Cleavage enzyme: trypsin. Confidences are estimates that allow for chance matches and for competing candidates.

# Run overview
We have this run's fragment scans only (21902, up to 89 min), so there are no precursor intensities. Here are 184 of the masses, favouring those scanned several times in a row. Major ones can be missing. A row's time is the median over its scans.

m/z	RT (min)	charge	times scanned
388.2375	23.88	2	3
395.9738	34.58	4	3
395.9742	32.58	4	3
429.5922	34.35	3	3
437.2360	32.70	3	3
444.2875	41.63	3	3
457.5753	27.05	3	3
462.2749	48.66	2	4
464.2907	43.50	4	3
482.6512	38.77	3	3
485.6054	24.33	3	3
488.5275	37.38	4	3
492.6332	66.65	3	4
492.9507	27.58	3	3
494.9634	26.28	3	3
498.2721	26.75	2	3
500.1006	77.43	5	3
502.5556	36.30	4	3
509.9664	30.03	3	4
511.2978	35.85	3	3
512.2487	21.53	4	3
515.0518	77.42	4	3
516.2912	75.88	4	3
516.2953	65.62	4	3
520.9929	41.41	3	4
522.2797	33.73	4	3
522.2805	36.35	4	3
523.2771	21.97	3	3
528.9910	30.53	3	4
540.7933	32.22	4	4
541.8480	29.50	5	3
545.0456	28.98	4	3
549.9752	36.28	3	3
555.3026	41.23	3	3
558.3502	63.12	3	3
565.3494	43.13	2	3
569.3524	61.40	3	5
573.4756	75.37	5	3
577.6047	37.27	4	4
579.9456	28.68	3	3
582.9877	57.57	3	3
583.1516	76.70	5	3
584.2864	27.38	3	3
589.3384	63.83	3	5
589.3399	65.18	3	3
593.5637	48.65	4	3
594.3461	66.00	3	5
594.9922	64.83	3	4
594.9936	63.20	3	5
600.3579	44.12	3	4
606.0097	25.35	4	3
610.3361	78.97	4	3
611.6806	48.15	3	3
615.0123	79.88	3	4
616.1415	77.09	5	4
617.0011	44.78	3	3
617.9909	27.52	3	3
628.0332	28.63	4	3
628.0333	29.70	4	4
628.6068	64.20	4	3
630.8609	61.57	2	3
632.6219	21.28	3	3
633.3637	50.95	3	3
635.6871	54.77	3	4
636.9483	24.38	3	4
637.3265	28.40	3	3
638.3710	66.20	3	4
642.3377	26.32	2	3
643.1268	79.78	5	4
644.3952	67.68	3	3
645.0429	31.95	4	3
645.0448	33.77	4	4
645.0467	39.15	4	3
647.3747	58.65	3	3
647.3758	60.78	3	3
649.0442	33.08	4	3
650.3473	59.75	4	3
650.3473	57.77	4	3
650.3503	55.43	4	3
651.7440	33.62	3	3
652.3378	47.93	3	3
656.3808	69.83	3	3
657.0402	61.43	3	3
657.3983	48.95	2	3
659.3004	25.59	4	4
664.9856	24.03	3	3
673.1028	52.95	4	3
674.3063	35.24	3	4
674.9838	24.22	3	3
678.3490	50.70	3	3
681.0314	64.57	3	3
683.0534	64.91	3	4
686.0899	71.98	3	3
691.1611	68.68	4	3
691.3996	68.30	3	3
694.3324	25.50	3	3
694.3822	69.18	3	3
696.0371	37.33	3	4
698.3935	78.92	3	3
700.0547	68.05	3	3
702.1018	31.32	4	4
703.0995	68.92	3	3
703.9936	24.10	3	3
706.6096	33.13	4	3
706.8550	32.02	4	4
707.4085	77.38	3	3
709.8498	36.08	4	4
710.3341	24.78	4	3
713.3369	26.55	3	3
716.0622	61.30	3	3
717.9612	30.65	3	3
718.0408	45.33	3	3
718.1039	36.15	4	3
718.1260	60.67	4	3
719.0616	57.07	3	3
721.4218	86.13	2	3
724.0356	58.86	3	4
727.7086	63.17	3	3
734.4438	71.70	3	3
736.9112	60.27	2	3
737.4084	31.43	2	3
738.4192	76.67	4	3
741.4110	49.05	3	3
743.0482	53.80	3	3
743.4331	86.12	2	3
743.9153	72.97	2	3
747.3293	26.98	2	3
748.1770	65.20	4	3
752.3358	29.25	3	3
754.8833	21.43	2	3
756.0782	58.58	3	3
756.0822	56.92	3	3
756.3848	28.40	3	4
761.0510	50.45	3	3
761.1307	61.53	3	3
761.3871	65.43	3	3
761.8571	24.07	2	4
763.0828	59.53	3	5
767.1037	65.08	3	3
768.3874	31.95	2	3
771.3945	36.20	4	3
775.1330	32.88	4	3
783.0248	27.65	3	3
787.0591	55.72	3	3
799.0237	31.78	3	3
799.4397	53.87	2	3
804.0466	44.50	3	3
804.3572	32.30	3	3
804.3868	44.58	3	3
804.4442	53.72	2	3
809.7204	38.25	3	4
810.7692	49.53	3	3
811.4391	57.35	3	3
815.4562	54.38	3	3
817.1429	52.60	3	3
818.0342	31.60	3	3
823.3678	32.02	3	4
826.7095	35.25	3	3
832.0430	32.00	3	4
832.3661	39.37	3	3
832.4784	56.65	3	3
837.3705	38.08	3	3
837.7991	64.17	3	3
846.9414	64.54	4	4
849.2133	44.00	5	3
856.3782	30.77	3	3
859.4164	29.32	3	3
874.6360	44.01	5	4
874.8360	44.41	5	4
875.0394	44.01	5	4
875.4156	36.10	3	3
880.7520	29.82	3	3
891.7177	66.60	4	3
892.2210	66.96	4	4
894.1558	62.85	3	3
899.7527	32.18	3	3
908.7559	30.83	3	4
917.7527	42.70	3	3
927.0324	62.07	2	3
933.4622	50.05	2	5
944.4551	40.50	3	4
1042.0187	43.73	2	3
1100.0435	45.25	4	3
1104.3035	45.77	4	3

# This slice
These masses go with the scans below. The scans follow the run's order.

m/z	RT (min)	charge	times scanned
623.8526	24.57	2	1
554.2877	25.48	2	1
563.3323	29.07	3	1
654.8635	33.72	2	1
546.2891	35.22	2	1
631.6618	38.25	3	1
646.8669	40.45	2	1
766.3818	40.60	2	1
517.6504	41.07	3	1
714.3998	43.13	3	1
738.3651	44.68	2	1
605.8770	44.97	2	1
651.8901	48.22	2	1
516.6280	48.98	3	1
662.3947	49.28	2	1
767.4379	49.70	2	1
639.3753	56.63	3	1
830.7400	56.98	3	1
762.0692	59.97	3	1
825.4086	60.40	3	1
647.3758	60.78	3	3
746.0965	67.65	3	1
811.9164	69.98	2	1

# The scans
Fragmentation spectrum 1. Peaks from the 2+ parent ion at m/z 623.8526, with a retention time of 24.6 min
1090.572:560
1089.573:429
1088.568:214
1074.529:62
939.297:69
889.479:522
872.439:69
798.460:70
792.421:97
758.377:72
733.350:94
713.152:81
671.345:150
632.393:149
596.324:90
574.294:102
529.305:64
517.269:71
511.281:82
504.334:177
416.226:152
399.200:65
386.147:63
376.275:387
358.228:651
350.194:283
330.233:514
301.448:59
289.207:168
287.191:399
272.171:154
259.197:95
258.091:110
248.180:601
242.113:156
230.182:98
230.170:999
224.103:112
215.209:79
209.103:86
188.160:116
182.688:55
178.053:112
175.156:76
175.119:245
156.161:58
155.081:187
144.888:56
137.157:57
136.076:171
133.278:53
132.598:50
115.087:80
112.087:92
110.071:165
Candidate: [TMT6plex]-GAPC[Carbamidomethyl]QQK[TMT6plex]
Certainty: fairly confident
Annotation: 376.275 y(1); 504.334 y(2); 632.393 y(3); 792.421 y(4); 889.479 y(5); 287.191 b(1); 358.228 b(2); 259.197 a(1); 330.233 a(2); 386.147 internal-PC[Carbamidomethyl]Q; 230.170 tag ion

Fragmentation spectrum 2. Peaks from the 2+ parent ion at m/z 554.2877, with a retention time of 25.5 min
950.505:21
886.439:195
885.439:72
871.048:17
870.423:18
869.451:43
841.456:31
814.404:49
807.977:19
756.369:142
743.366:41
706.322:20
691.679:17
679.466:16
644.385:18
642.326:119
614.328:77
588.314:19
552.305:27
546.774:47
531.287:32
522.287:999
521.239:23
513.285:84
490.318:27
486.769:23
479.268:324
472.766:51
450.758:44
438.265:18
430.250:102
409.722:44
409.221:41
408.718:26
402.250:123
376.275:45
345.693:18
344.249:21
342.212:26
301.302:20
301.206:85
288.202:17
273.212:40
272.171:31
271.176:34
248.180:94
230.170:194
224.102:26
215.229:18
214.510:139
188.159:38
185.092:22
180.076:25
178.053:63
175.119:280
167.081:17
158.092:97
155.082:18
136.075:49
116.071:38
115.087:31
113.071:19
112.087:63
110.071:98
Candidate: [TMT6plex]-AEM[Oxidation]ENLR
Certainty: confident
Annotation: 175.119 y(1); 288.202 y(2); 402.250 y(3); 531.287 y(4); 301.206 b(1); 430.250 b(2); 706.322 b(4); 158.092 y(1)-NH3; 271.176 y(2)-NH3; 614.328 y(5)-CH4SO; 743.366 y(6)-CH4SO; 513.285 b(3)-CH4SO; 642.326 b(4)-CH4SO; 756.369 b(5)-CH4SO; 869.451 b(6)-CH4SO; 273.212 a(1); 522.287 precursor-CH4SO++; 112.087 Imm-R-NH3; 230.170 tag ion

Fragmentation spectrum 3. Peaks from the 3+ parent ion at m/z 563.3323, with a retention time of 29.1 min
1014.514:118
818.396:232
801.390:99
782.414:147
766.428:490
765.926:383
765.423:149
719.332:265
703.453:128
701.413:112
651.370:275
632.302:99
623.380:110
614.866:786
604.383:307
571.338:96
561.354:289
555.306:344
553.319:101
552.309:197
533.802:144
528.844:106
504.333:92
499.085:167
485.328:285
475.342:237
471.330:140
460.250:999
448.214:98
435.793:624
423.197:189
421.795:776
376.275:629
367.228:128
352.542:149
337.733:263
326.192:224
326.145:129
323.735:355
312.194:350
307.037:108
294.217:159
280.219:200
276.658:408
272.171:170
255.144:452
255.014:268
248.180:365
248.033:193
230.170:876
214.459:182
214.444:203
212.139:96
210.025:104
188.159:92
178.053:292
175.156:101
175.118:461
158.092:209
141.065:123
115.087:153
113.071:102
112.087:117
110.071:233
Candidate: [TMT6plex]-K[TMT6plex]SPVVSGDTSPR
Certainty: confident
Annotation: 175.118 y(1); 272.171 y(2); 460.250 y(4); 632.302 y(6); 719.332 y(7); 818.396 y(8); 1014.514 y(10); 294.217 b(1)++; 337.733 b(2)++; 435.793 b(4)++; 485.328 b(5)++; 528.844 b(6)++; 614.866 b(8)++; 158.092 y(1)-NH3; 255.144 y(2)-NH3; 112.087 Imm-R-NH3; 230.170 tag ion

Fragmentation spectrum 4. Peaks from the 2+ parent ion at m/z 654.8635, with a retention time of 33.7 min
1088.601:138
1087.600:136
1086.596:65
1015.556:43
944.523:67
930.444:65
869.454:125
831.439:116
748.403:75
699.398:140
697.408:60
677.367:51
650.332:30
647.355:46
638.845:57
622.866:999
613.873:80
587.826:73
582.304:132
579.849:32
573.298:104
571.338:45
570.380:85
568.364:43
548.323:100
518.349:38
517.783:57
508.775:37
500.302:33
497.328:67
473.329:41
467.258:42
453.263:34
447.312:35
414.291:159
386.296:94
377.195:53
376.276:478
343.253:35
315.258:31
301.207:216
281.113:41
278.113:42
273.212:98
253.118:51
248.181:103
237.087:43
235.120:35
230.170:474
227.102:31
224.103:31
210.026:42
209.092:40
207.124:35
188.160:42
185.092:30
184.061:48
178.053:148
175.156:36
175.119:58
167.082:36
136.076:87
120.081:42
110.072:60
Candidate: [TMT6plex]-ALM[Oxidation]AEGDK[TMT6plex]
Certainty: confident
Annotation: 376.276 y(1); 548.323 y(3); 677.367 y(4); 748.403 y(5); 301.207 b(1); 414.291 b(2); 831.439 y(6)-CH4SO; 944.523 y(7)-CH4SO; 497.328 b(3)-CH4SO; 568.364 b(4)-CH4SO; 697.408 b(5)-CH4SO; 869.454 b(7)-CH4SO; 273.212 a(1); 386.296 a(2); 622.866 precursor-CH4SO++; 230.170 tag ion

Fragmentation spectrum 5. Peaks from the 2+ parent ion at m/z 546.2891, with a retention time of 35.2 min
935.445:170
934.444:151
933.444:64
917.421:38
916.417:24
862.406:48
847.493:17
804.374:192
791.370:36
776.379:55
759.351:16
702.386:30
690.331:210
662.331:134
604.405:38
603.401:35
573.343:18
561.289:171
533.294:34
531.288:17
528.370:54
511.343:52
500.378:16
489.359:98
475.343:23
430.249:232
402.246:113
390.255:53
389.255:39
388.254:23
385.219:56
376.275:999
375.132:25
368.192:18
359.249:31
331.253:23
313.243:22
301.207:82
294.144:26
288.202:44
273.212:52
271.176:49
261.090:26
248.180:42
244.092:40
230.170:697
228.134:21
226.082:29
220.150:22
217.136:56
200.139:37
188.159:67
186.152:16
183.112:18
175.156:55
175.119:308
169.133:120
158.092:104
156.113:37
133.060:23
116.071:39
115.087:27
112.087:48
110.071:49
Compared with scan 2, this peptide measures about 16.00 Da lighter. The peaks in common include that scan's b(1), b(2), y(1), y(2), y(3) and y(4). Shifted by that mass: that scan's b(4) to 690.331.
Candidate: [TMT6plex]-AEMENLR
Certainty: confident
Annotation: 175.119 y(1); 288.202 y(2); 402.246 y(3); 531.288 y(4); 662.331 y(5); 791.370 y(6); 301.207 b(1); 430.249 b(2); 561.289 b(3); 690.331 b(4); 804.374 b(5); 158.092 y(1)-NH3; 271.176 y(2)-NH3; 385.219 y(3)-NH3; 273.212 a(1); 533.294 a(3); 776.379 a(5); 375.132 internal-MEN; 112.087 Imm-R-NH3; 230.170 tag ion

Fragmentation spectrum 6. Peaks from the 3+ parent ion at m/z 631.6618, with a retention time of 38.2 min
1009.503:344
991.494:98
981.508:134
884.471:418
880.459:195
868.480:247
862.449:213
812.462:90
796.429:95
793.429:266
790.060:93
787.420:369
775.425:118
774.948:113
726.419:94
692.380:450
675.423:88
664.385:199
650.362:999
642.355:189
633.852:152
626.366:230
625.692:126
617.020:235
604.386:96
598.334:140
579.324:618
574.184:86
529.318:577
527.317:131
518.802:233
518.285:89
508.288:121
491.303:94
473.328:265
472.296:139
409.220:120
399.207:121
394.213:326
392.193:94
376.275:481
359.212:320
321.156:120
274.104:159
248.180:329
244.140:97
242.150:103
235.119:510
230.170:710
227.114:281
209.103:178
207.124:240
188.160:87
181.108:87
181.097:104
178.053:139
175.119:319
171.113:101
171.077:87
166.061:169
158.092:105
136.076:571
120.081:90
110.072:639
Candidate: [TMT6plex]-ELGYTSEPHAAVAYR
Certainty: confident
Annotation: 175.119 y(1); 409.220 y(3); 508.288 y(4); 579.324 y(5); 650.362 y(6); 787.420 y(7); 394.213 y(7)++; 884.471 y(8); 359.212 b(1); 472.296 b(2); 529.318 b(3); 692.380 b(4); 793.429 b(5); 880.459 b(6); 1009.503 b(7); 158.092 y(1)-NH3; 321.156 y(2)-NH3; 392.193 y(3)-NH3; 775.425 b(5)-H2O; 862.449 b(6)-H2O; 991.494 b(7)-H2O; 664.385 a(4); 981.508 a(7); 171.113 internal-LG; 181.108 internal-HA-CO; 207.124 internal-PH-CO; 209.103 internal-HA; 235.119 internal-PH; 242.150 internal-AAV; 110.072 Imm-H; 136.076 Imm-Y; 230.170 tag ion

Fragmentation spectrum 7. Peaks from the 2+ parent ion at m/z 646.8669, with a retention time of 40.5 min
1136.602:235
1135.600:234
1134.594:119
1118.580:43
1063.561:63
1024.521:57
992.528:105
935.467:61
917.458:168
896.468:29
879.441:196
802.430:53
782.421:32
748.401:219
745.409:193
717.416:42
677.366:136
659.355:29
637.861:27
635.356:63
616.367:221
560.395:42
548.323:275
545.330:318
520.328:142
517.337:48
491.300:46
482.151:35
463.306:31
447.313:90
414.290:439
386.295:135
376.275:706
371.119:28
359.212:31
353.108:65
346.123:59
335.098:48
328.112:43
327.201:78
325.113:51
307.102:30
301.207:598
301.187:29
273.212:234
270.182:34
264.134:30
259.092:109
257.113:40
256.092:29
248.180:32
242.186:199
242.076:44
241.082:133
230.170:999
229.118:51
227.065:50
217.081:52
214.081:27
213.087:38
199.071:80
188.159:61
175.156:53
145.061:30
Relative to scan 4, the neutral mass is about 15.99 Da lighter. Recurring here: scan 4's b(1), b(2), y(1), y(3), y(4) and y(5).
Candidate: [TMT6plex]-ALMAEGDK[TMT6plex]
Certainty: confident
Annotation: 376.275 y(1); 491.300 y(2); 548.323 y(3); 677.366 y(4); 748.401 y(5); 879.441 y(6); 992.528 y(7); 301.207 b(1); 414.290 b(2); 545.330 b(3); 616.367 b(4); 745.409 b(5); 802.430 b(6); 917.458 b(7); 659.355 y(4)-H2O; 273.212 a(1); 386.295 a(2); 517.337 a(3); 717.416 a(5); 637.861 precursor-H2O++; 230.170 tag ion

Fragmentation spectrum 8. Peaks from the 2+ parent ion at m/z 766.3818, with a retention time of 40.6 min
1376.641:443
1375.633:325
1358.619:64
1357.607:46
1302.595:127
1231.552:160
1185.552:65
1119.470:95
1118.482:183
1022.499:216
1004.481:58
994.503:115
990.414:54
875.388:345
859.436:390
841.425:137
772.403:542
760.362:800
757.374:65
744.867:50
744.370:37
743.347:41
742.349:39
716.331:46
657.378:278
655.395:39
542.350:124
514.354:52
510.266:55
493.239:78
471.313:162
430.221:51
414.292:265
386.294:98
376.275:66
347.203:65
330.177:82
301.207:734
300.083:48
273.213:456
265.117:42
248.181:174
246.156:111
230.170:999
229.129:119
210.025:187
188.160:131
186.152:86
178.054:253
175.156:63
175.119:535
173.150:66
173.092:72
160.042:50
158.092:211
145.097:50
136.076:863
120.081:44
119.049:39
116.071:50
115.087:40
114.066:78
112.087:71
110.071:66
Candidate: [TMT6plex]-ALGADDSYYTAR
Certainty: confident
Annotation: 175.119 y(1); 246.156 y(2); 347.203 y(3); 510.266 y(4); 760.362 y(6); 875.388 y(7); 990.414 y(8); 1118.482 y(10); 1231.552 y(11); 301.207 b(1); 414.292 b(2); 471.313 b(3); 542.350 b(4); 657.378 b(5); 772.403 b(6); 859.436 b(7); 1022.499 b(8); 1185.552 b(9); 158.092 y(1)-NH3; 229.129 y(2)-NH3; 330.177 y(3)-NH3; 493.239 y(4)-NH3; 742.349 y(6)-H2O; 841.425 b(7)-H2O; 1004.481 b(8)-H2O; 273.213 a(1); 386.294 a(2); 514.354 a(4); 994.503 a(8); 757.374 precursor-H2O++; 145.097 internal-TA-CO; 173.092 internal-TA; 265.117 internal-YT; 112.087 Imm-R-NH3; 136.076 Imm-Y; 230.170 tag ion

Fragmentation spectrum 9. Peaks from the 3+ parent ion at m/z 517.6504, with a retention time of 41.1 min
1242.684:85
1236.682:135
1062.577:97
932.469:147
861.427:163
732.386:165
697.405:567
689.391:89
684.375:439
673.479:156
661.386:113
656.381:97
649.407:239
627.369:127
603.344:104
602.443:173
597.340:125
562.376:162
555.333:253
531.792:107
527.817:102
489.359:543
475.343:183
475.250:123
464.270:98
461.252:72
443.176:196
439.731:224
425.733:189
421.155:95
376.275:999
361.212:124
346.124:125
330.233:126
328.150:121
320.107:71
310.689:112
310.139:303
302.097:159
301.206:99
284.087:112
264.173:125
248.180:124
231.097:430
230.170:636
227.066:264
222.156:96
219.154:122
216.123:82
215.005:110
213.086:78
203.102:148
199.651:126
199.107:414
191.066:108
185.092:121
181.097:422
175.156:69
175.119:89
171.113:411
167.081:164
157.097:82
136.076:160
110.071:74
Candidate: [TMT6plex]-AYREEAIIK[TMT6plex]
Certainty: confident
Annotation: 376.275 y(1); 489.359 y(2); 602.443 y(3); 673.479 y(4); 301.206 b(1); 464.270 b(2); 310.689 b(3)++; 439.731 b(5)++; 475.250 b(6)++; 1062.577 b(7); 531.792 b(7)++; 603.344 b(3)-NH3; 732.386 b(4)-NH3; 861.427 b(5)-NH3; 932.469 b(6)-NH3; 136.076 Imm-Y; 230.170 tag ion

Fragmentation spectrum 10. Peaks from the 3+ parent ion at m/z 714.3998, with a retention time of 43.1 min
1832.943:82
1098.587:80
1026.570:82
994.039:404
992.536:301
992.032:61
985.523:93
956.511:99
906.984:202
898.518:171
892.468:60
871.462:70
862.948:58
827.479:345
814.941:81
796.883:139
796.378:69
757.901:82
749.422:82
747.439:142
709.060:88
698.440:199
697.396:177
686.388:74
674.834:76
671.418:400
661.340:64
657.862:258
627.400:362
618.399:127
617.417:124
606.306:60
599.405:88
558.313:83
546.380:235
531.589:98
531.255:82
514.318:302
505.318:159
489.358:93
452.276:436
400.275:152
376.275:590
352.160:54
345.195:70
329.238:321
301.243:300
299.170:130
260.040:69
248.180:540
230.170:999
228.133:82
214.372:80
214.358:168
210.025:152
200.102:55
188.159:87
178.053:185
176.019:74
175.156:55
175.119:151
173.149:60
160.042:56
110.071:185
Candidate: [TMT6plex]-VANLAEAQPDREIEK[TMT6plex]
Certainty: fairly confident
Annotation: 376.275 y(1); 505.318 y(2); 618.399 y(3); 747.439 y(4); 452.276 y(5)++; 558.313 y(7)++; 657.862 y(9)++; 757.901 y(11)++; 871.462 y(13)++; 906.984 y(14)++; 329.238 b(1); 400.275 b(2); 514.318 b(3); 627.400 b(4); 698.440 b(5); 827.479 b(6); 898.518 b(7); 1026.570 b(8); 1098.587 y(7)-NH3; 862.948 y(13)-NH3++; 301.243 a(1); 599.405 a(4); 200.102 internal-AQ; 228.133 internal-NL; 299.170 internal-ANL; 230.170 tag ion

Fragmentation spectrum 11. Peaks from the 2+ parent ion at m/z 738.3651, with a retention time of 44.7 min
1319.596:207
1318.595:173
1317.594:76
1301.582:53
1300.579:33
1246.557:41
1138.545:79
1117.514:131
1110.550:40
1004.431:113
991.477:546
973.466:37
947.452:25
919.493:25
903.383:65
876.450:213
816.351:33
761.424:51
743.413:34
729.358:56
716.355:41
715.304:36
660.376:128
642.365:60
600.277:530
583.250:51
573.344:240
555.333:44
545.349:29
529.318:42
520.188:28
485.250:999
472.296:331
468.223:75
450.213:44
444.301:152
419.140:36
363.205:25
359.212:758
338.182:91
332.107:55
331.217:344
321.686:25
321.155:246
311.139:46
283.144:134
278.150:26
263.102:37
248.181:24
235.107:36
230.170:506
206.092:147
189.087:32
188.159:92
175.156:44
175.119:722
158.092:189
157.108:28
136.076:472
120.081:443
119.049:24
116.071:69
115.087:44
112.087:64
Candidate: [TMT6plex]-EITSTDDFYR
Certainty: confident
Annotation: 175.119 y(1); 338.182 y(2); 485.250 y(3); 600.277 y(4); 715.304 y(5); 816.351 y(6); 903.383 y(7); 1004.431 y(8); 1117.514 y(9); 359.212 b(1); 472.296 b(2); 573.344 b(3); 660.376 b(4); 761.424 b(5); 876.450 b(6); 991.477 b(7); 1138.545 b(8); 157.108 y(1)-H2O; 158.092 y(1)-NH3; 321.155 y(2)-NH3; 468.223 y(3)-NH3; 583.250 y(4)-NH3; 555.333 b(3)-H2O; 642.365 b(4)-H2O; 743.413 b(5)-H2O; 973.466 b(7)-H2O; 331.217 a(1); 444.301 a(2); 545.349 a(3); 1110.550 a(8); 729.358 precursor-H2O++; 189.087 internal-TS; 235.107 internal-DF-CO; 263.102 internal-DF; 283.144 internal-FY-CO; 311.139 internal-FY; 332.107 internal-TDD; 419.140 internal-STDD; 112.087 Imm-R-NH3; 120.081 Imm-F; 136.076 Imm-Y; 230.170 tag ion

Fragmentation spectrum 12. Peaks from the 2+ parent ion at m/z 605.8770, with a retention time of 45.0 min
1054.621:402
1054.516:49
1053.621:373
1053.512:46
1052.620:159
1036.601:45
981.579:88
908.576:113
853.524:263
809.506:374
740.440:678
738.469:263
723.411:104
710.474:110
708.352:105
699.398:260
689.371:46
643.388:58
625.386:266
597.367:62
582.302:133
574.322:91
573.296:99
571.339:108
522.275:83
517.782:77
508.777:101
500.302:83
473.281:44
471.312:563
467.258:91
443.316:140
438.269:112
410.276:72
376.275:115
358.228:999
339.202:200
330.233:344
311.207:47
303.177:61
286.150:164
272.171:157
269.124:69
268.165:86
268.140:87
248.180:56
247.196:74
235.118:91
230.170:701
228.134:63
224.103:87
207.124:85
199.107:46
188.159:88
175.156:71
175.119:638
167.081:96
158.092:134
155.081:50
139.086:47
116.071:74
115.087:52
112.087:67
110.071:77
Candidate: [TMT6plex]-QLPGLAVQR
Certainty: confident
Annotation: 175.119 y(1); 303.177 y(2); 473.281 y(4); 643.388 y(6); 740.440 y(7); 853.524 y(8); 358.228 b(1); 471.312 b(2); 625.386 b(4); 738.469 b(5); 809.506 b(6); 908.576 b(7); 158.092 y(1)-NH3; 286.150 y(2)-NH3; 723.411 y(7)-NH3; 330.233 a(1); 443.316 a(2); 710.474 a(5); 597.367 precursor-NH3++; 155.081 internal-PG; 228.134 internal-VQ; 268.165 internal-LPG; 339.202 internal-PGLA; 438.269 internal-PGLAV; 112.087 Imm-R-NH3; 230.170 tag ion

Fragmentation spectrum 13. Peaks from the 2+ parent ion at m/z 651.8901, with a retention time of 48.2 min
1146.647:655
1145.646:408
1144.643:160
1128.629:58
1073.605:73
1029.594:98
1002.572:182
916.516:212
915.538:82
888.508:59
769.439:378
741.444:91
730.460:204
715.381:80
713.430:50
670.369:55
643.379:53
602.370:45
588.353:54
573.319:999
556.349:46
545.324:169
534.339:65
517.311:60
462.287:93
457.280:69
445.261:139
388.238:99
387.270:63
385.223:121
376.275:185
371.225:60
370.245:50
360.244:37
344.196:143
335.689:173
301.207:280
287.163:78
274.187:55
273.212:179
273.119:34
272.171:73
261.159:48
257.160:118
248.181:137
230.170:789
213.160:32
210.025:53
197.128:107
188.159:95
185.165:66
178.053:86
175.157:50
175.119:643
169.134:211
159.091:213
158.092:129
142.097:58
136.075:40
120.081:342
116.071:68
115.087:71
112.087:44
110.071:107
Candidate: [TMT6plex]-ASGQPVFLVR
Certainty: confident
Annotation: 175.119 y(1); 274.187 y(2); 387.270 y(3); 534.339 y(4); 730.460 y(6); 915.538 y(8); 1002.572 y(9); 301.207 b(1); 388.238 b(2); 445.261 b(3); 573.319 b(4); 670.369 b(5); 769.439 b(6); 916.516 b(7); 1029.594 b(8); 158.092 y(1)-NH3; 257.160 y(2)-NH3; 370.245 y(3)-NH3; 517.311 y(4)-NH3; 713.430 y(6)-NH3; 273.212 a(1); 360.244 a(2); 545.324 a(4); 741.444 a(6); 888.508 a(7); 643.379 precursor-NH3++; 169.134 internal-PV-CO; 185.165 internal-LV-CO; 197.128 internal-PV; 213.160 internal-LV; 261.159 internal-FL; 273.119 internal-SGQ; 344.196 internal-PVF; 457.280 internal-PVFL; 556.349 internal-PVFLV; 112.087 Imm-R-NH3; 120.081 Imm-F; 230.170 tag ion

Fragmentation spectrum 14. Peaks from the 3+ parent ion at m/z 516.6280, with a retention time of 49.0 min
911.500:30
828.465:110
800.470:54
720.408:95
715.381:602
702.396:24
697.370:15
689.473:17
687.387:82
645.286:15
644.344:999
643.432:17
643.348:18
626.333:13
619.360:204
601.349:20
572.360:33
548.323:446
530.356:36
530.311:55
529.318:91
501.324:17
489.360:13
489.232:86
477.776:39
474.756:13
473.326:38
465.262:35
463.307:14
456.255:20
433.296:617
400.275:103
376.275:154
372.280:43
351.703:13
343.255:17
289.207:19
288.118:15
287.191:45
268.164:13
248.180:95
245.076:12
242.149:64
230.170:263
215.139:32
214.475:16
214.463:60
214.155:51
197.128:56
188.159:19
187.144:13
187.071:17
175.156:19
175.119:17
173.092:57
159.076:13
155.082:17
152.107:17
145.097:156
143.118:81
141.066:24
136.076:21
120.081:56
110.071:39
Candidate: [TMT6plex]-GIEDALTADGK[TMT6plex]
Certainty: confident
Annotation: 376.275 y(1); 433.296 y(2); 548.323 y(3); 619.360 y(4); 720.408 y(5); 287.191 b(1); 400.275 b(2); 529.318 b(3); 644.344 b(4); 715.381 b(5); 828.465 b(6); 530.311 y(3)-H2O; 601.349 y(4)-H2O; 702.396 y(5)-H2O; 351.703 y(5)-H2O++; 626.333 b(4)-H2O; 697.370 b(5)-H2O; 911.500 b(7)-H2O; 372.280 a(2); 501.324 a(3); 687.387 a(5); 800.470 a(6); 145.097 internal-TA-CO; 155.082 internal-TA-H2O; 159.076 internal-DA-CO; 173.092 internal-TA; 187.071 internal-DA; 187.144 internal-LT-CO; 197.128 internal-LT-H2O; 215.139 internal-LT; 245.076 internal-ED; 288.118 internal-TAD; 230.170 tag ion

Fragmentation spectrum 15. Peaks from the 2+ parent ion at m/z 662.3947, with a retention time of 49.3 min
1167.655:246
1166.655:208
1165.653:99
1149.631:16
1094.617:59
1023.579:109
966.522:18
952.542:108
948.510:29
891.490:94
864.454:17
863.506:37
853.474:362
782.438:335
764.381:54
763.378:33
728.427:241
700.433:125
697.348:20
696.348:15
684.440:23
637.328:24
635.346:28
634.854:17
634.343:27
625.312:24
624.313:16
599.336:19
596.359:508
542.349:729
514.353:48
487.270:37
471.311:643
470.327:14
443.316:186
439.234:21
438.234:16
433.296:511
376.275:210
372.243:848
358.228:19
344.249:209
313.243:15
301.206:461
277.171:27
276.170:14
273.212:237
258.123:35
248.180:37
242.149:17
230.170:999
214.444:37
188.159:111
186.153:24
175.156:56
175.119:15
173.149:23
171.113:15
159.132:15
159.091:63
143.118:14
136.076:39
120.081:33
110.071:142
Candidate: [TMT6plex]-AAVAWYGK[TMT6plex]
Certainty: confident
Annotation: 376.275 y(1); 433.296 y(2); 596.359 y(3); 782.438 y(4); 853.474 y(5); 952.542 y(6); 1023.579 y(7); 301.206 b(1); 372.243 b(2); 471.311 b(3); 542.349 b(4); 728.427 b(5); 891.490 b(6); 948.510 b(7); 273.212 a(1); 344.249 a(2); 443.316 a(3); 514.353 a(4); 700.433 a(5); 143.118 internal-AV-CO; 171.113 internal-AV; 242.149 internal-AVA; 258.123 internal-AW; 136.076 Imm-Y; 159.091 Imm-W; 230.170 tag ion

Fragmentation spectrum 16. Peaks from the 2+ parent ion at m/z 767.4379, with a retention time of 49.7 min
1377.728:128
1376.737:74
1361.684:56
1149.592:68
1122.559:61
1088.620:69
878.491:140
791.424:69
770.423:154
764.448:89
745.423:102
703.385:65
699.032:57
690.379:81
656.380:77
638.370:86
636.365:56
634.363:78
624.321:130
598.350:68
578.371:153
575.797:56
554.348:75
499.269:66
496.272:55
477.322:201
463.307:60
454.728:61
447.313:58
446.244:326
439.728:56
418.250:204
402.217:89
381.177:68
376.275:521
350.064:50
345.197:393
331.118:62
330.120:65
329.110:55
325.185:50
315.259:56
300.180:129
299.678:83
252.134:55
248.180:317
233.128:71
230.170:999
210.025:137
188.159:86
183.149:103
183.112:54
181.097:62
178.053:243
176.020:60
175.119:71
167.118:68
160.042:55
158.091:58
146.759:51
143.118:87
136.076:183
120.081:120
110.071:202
Candidate: [TMT6plex]-DTPINWTTK[TMT6plex]
Certainty: confident
Annotation: 376.275 y(1); 477.322 y(2); 578.371 y(3); 764.448 y(4); 878.491 y(5); 1088.620 y(7); 345.197 b(1); 446.244 b(2); 656.380 b(4); 770.423 b(5); 638.370 b(4)-H2O; 418.250 a(2); 325.185 internal-PIN; 230.170 tag ion

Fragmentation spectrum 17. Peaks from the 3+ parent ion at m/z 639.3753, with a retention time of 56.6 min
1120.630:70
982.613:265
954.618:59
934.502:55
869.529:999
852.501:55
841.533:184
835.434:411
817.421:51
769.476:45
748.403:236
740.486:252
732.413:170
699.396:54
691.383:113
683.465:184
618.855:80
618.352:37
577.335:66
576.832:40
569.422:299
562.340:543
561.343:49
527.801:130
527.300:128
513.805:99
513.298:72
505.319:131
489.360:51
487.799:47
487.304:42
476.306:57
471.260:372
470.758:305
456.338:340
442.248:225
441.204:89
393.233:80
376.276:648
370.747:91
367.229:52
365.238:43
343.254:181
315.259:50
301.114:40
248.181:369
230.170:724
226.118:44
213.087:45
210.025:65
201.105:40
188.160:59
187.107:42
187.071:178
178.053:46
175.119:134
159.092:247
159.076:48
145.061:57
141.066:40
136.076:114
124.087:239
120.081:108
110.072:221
Candidate: [TMT6plex]-LLINGELVSGEGEK[TMT6plex]
Certainty: confident
Annotation: 376.276 y(1); 505.319 y(2); 562.340 y(3); 691.383 y(4); 748.403 y(5); 835.434 y(6); 934.502 y(7); 343.254 b(1); 456.338 b(2); 569.422 b(3); 683.465 b(4); 740.486 b(5); 869.529 b(6); 982.613 b(7); 487.304 y(2)-H2O; 817.421 y(6)-H2O; 852.501 b(6)-NH3; 315.259 a(1); 841.533 a(6); 954.618 a(7); 145.061 internal-SG; 159.076 internal-GE-CO; 187.071 internal-GE; 187.107 internal-VS; 301.114 internal-NGE; 230.170 tag ion

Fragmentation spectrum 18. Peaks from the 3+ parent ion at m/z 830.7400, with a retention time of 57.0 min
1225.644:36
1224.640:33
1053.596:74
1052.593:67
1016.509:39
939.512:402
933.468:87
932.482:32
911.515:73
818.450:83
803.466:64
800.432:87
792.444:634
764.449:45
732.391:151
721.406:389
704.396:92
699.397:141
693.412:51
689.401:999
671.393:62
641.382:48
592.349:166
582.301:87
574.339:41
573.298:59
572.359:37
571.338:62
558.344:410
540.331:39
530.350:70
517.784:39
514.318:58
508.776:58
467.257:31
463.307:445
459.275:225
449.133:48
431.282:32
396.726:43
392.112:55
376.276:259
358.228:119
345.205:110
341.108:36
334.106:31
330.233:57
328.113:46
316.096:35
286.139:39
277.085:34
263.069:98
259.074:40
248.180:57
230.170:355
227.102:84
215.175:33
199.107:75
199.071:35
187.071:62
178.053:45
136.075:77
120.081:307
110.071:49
Candidate: [TMT6plex]-QTVYAFLGDGEM[Oxidation]DEPESK[TMT6plex]
Certainty: confident
Annotation: 376.276 y(1); 463.307 y(2); 592.349 y(3); 689.401 y(4); 345.205 y(4)++; 818.450 y(5); 933.468 y(6); 358.228 b(1); 459.275 b(2); 558.344 b(3); 721.406 b(4); 792.444 b(5); 939.512 b(6); 1052.593 b(7); 1224.640 b(9); 574.339 y(3)-H2O; 671.393 y(4)-H2O; 800.432 y(5)-H2O; 1016.509 y(7)-CH4SO; 540.331 b(3)-H2O; 330.233 a(1); 431.282 a(2); 530.350 a(3); 693.412 a(4); 764.449 a(5); 911.515 a(6); 187.071 internal-GE; 199.107 internal-EP-CO; 227.102 internal-EP; 259.074 internal-EM[Oxidation]-H2O; 263.069 internal-M[Oxidation]D; 277.085 internal-EM[Oxidation]; 286.139 internal-LGD; 316.096 internal-GEM[Oxidation]-H2O; 334.106 internal-GEM[Oxidation]; 392.112 internal-EM[Oxidation]D; 449.133 internal-DGEM[Oxidation]; 120.081 Imm-F; 136.075 Imm-Y; 230.170 tag ion; 1053.596 b(7) isotope; 1225.644 b(9) isotope

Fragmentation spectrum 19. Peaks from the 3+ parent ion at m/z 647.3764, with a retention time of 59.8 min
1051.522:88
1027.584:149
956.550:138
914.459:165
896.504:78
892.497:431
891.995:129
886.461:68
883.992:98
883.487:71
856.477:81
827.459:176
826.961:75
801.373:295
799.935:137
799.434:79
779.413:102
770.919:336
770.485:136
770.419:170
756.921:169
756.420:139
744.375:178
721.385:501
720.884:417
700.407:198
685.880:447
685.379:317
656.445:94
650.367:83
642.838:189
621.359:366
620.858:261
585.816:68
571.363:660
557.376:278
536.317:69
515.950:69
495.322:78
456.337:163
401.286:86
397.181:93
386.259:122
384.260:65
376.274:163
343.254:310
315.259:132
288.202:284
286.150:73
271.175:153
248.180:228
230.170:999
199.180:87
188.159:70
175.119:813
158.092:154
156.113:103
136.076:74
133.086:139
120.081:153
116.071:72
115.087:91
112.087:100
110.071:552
Candidate: [TMT6plex]-LLDEGRAGENVGVLLR
Certainty: confident
Annotation: 175.119 y(1); 288.202 y(2); 401.286 y(3); 557.376 y(5); 656.445 y(6); 770.485 y(7); 956.550 y(9); 1027.584 y(10); 620.858 y(12)++; 685.379 y(13)++; 799.434 y(15)++; 343.254 b(1); 456.337 b(2); 571.363 b(3); 700.407 b(4); 585.816 b(9)++; 642.838 b(10)++; 720.884 b(12)++; 770.419 b(13)++; 826.961 b(14)++; 158.092 y(1)-NH3; 271.175 y(2)-NH3; 384.260 y(3)-NH3; 896.504 b(6)-NH3; 315.259 a(1); 112.087 Imm-R-NH3; 230.170 tag ion; 621.359 y(12)++ isotope; 685.880 y(13)++ isotope; 721.385 b(12)++ isotope; 799.935 y(15)++ isotope

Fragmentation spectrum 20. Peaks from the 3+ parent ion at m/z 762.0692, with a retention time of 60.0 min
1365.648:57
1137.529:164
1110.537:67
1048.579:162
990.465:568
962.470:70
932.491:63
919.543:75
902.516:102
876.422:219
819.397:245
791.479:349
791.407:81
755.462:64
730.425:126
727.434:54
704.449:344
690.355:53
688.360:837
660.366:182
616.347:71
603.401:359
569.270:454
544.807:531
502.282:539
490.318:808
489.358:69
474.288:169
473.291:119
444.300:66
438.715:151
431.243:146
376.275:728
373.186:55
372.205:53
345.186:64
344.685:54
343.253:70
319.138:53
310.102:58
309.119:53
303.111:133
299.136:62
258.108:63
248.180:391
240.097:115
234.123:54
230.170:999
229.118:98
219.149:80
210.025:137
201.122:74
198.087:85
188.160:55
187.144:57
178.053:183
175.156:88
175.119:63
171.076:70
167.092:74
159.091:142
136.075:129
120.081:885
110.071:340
Candidate: [TMT6plex]-SGGAWMGNFVEQSTLNK[TMT6plex]
Certainty: fairly confident
Annotation: 376.275 y(1); 490.318 y(2); 603.401 y(3); 704.449 y(4); 791.479 y(5); 919.543 y(6); 1048.579 y(7); 431.243 b(3); 502.282 b(4); 688.360 b(5); 819.397 b(6); 876.422 b(7); 990.465 b(8); 1137.529 b(9); 1365.648 b(11); 473.291 y(2)-NH3; 902.516 y(6)-NH3; 474.288 a(4); 660.366 a(5); 791.407 a(6); 962.470 a(8); 201.122 internal-VE-CO; 229.118 internal-VE; 240.097 internal-EQ-H2O; 258.108 internal-EQ; 303.111 internal-MGN; 319.138 internal-GNF; 120.081 Imm-F; 159.091 Imm-W; 230.170 tag ion

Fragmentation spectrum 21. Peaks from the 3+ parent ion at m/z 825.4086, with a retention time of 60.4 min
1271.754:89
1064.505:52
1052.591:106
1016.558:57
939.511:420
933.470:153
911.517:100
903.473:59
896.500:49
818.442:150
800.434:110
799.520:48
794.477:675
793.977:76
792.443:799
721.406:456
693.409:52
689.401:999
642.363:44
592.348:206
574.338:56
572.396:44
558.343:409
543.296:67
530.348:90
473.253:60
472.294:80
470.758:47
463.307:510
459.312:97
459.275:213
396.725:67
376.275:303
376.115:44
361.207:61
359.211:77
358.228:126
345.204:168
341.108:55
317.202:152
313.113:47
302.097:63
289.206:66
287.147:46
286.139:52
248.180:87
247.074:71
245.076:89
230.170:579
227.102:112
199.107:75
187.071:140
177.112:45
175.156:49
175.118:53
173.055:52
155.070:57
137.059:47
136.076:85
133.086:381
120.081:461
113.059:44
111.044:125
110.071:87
Relative to scan 18, the neutral mass is about 15.99 Da lighter. Shared peaks include that scan's b(7), y(1), y(2), y(3), y(4), y(4)++, y(5) and y(6).
Candidate: [TMT6plex]-QTVYAFLGDGEMDEPESK[TMT6plex]
Certainty: confident
Annotation: 376.275 y(1); 463.307 y(2); 592.348 y(3); 689.401 y(4); 345.204 y(4)++; 818.442 y(5); 933.470 y(6); 1064.505 y(7); 358.228 b(1); 459.275 b(2); 558.343 b(3); 721.406 b(4); 792.443 b(5); 939.511 b(6); 1052.591 b(7); 574.338 y(3)-H2O; 800.434 y(5)-H2O; 530.348 a(3); 693.409 a(4); 911.517 a(6); 173.055 internal-GD; 187.071 internal-GE; 199.107 internal-EP-CO; 227.102 internal-EP; 245.076 internal-DE; 247.074 internal-MD; 286.139 internal-LGD; 302.097 internal-DGE; 376.115 internal-EMD; 120.081 Imm-F; 136.076 Imm-Y; 230.170 tag ion

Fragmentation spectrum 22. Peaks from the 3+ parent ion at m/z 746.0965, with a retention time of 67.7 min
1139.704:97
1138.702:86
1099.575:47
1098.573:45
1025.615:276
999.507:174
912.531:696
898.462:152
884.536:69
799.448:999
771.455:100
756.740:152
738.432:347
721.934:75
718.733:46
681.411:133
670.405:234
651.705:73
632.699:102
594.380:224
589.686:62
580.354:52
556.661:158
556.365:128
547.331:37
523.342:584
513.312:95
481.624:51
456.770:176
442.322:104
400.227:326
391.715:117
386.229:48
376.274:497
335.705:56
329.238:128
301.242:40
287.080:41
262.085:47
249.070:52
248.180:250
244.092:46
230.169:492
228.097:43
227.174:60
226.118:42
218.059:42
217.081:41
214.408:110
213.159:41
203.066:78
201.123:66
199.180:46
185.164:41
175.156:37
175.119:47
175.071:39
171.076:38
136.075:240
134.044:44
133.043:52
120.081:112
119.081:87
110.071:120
Candidate: [TMT6plex]-VLNNEIILVTC[Carbamidomethyl]GSAFK[TMT6plex]
Certainty: confident
Annotation: 376.274 y(1); 523.342 y(2); 594.380 y(3); 681.411 y(4); 738.432 y(5); 898.462 y(6); 999.507 y(7); 1098.573 y(8); 329.238 b(1); 442.322 b(2); 556.365 b(3); 670.405 b(4); 799.448 b(5); 912.531 b(6); 1025.615 b(7); 1138.702 b(8); 301.242 a(1); 771.455 a(5); 884.536 a(6); 185.164 internal-LV-CO; 199.180 internal-II-CO; 201.123 internal-VT; 213.159 internal-LV; 218.059 internal-C[Carbamidomethyl]G; 227.174 internal-II; 244.092 internal-NE; 262.085 internal-TC[Carbamidomethyl]; 120.081 Imm-F; 133.043 Imm-C(cam); 230.169 tag ion; 1099.575 y(8) isotope; 1139.704 b(8) isotope

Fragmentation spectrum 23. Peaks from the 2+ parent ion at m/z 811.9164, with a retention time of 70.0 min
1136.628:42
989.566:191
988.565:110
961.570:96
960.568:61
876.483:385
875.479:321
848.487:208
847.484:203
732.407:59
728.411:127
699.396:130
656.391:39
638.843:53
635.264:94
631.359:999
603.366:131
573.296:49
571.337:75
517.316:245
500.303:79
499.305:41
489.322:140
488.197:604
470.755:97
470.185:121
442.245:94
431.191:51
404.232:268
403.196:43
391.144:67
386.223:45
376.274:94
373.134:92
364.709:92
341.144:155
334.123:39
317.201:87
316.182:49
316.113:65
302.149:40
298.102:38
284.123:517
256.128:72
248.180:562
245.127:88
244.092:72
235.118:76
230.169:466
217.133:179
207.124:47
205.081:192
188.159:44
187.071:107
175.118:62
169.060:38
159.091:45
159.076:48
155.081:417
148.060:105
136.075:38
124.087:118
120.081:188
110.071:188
Candidate: [TMT6plex]-SSINPFLFPGEGE
Certainty: confident
Annotation: 148.060 y(1); 205.081 y(2); 334.123 y(3); 391.144 y(4); 488.197 y(5); 635.264 y(6); 317.201 b(1); 404.232 b(2); 517.316 b(3); 631.359 b(4); 728.411 b(5); 875.479 b(6); 988.565 b(7); 187.071 y(2)-H2O; 316.113 y(3)-H2O; 373.134 y(4)-H2O; 470.185 y(5)-H2O; 386.223 b(2)-H2O; 499.305 b(3)-H2O; 489.322 a(3); 603.366 a(4); 847.484 a(6); 960.568 a(7); 155.081 internal-PG; 217.133 internal-PF-CO; 244.092 internal-GEG; 245.127 internal-PF; 284.123 internal-PGE; 302.149 internal-FPG; 341.144 internal-PGEG; 431.191 internal-FPGE; 120.081 Imm-F; 230.169 tag ion; 848.487 a(6) isotope

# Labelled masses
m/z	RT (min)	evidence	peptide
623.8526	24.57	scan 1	[TMT6plex]-GAPC[Carbamidomethyl]QQK[TMT6plex]
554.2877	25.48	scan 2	[TMT6plex]-AEM[Oxidation]ENLR
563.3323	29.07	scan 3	[TMT6plex]-K[TMT6plex]SPVVSGDTSPR
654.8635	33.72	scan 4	[TMT6plex]-ALM[Oxidation]AEGDK[TMT6plex]
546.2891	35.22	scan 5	[TMT6plex]-AEMENLR
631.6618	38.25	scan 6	[TMT6plex]-ELGYTSEPHAAVAYR
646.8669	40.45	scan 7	[TMT6plex]-ALMAEGDK[TMT6plex]
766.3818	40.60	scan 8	[TMT6plex]-ALGADDSYYTAR
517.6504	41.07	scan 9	[TMT6plex]-AYREEAIIK[TMT6plex]
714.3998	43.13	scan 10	[TMT6plex]-VANLAEAQPDREIEK[TMT6plex]
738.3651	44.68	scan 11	[TMT6plex]-EITSTDDFYR
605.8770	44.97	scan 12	[TMT6plex]-QLPGLAVQR
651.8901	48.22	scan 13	[TMT6plex]-ASGQPVFLVR
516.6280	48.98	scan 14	[TMT6plex]-GIEDALTADGK[TMT6plex]
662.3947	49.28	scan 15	[TMT6plex]-AAVAWYGK[TMT6plex]
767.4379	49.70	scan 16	[TMT6plex]-DTPINWTTK[TMT6plex]
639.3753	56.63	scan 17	[TMT6plex]-LLINGELVSGEGEK[TMT6plex]
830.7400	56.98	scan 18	[TMT6plex]-QTVYAFLGDGEM[Oxidation]DEPESK[TMT6plex]
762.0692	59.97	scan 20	[TMT6plex]-SGGAWMGNFVEQSTLNK[TMT6plex]
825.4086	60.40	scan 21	[TMT6plex]-QTVYAFLGDGEMDEPESK[TMT6plex]
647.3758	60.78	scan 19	[TMT6plex]-LLDEGRAGENVGVLLR
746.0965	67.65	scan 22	[TMT6plex]-VLNNEIILVTC[Carbamidomethyl]GSAFK[TMT6plex]
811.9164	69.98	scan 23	[TMT6plex]-SSINPFLFPGEGE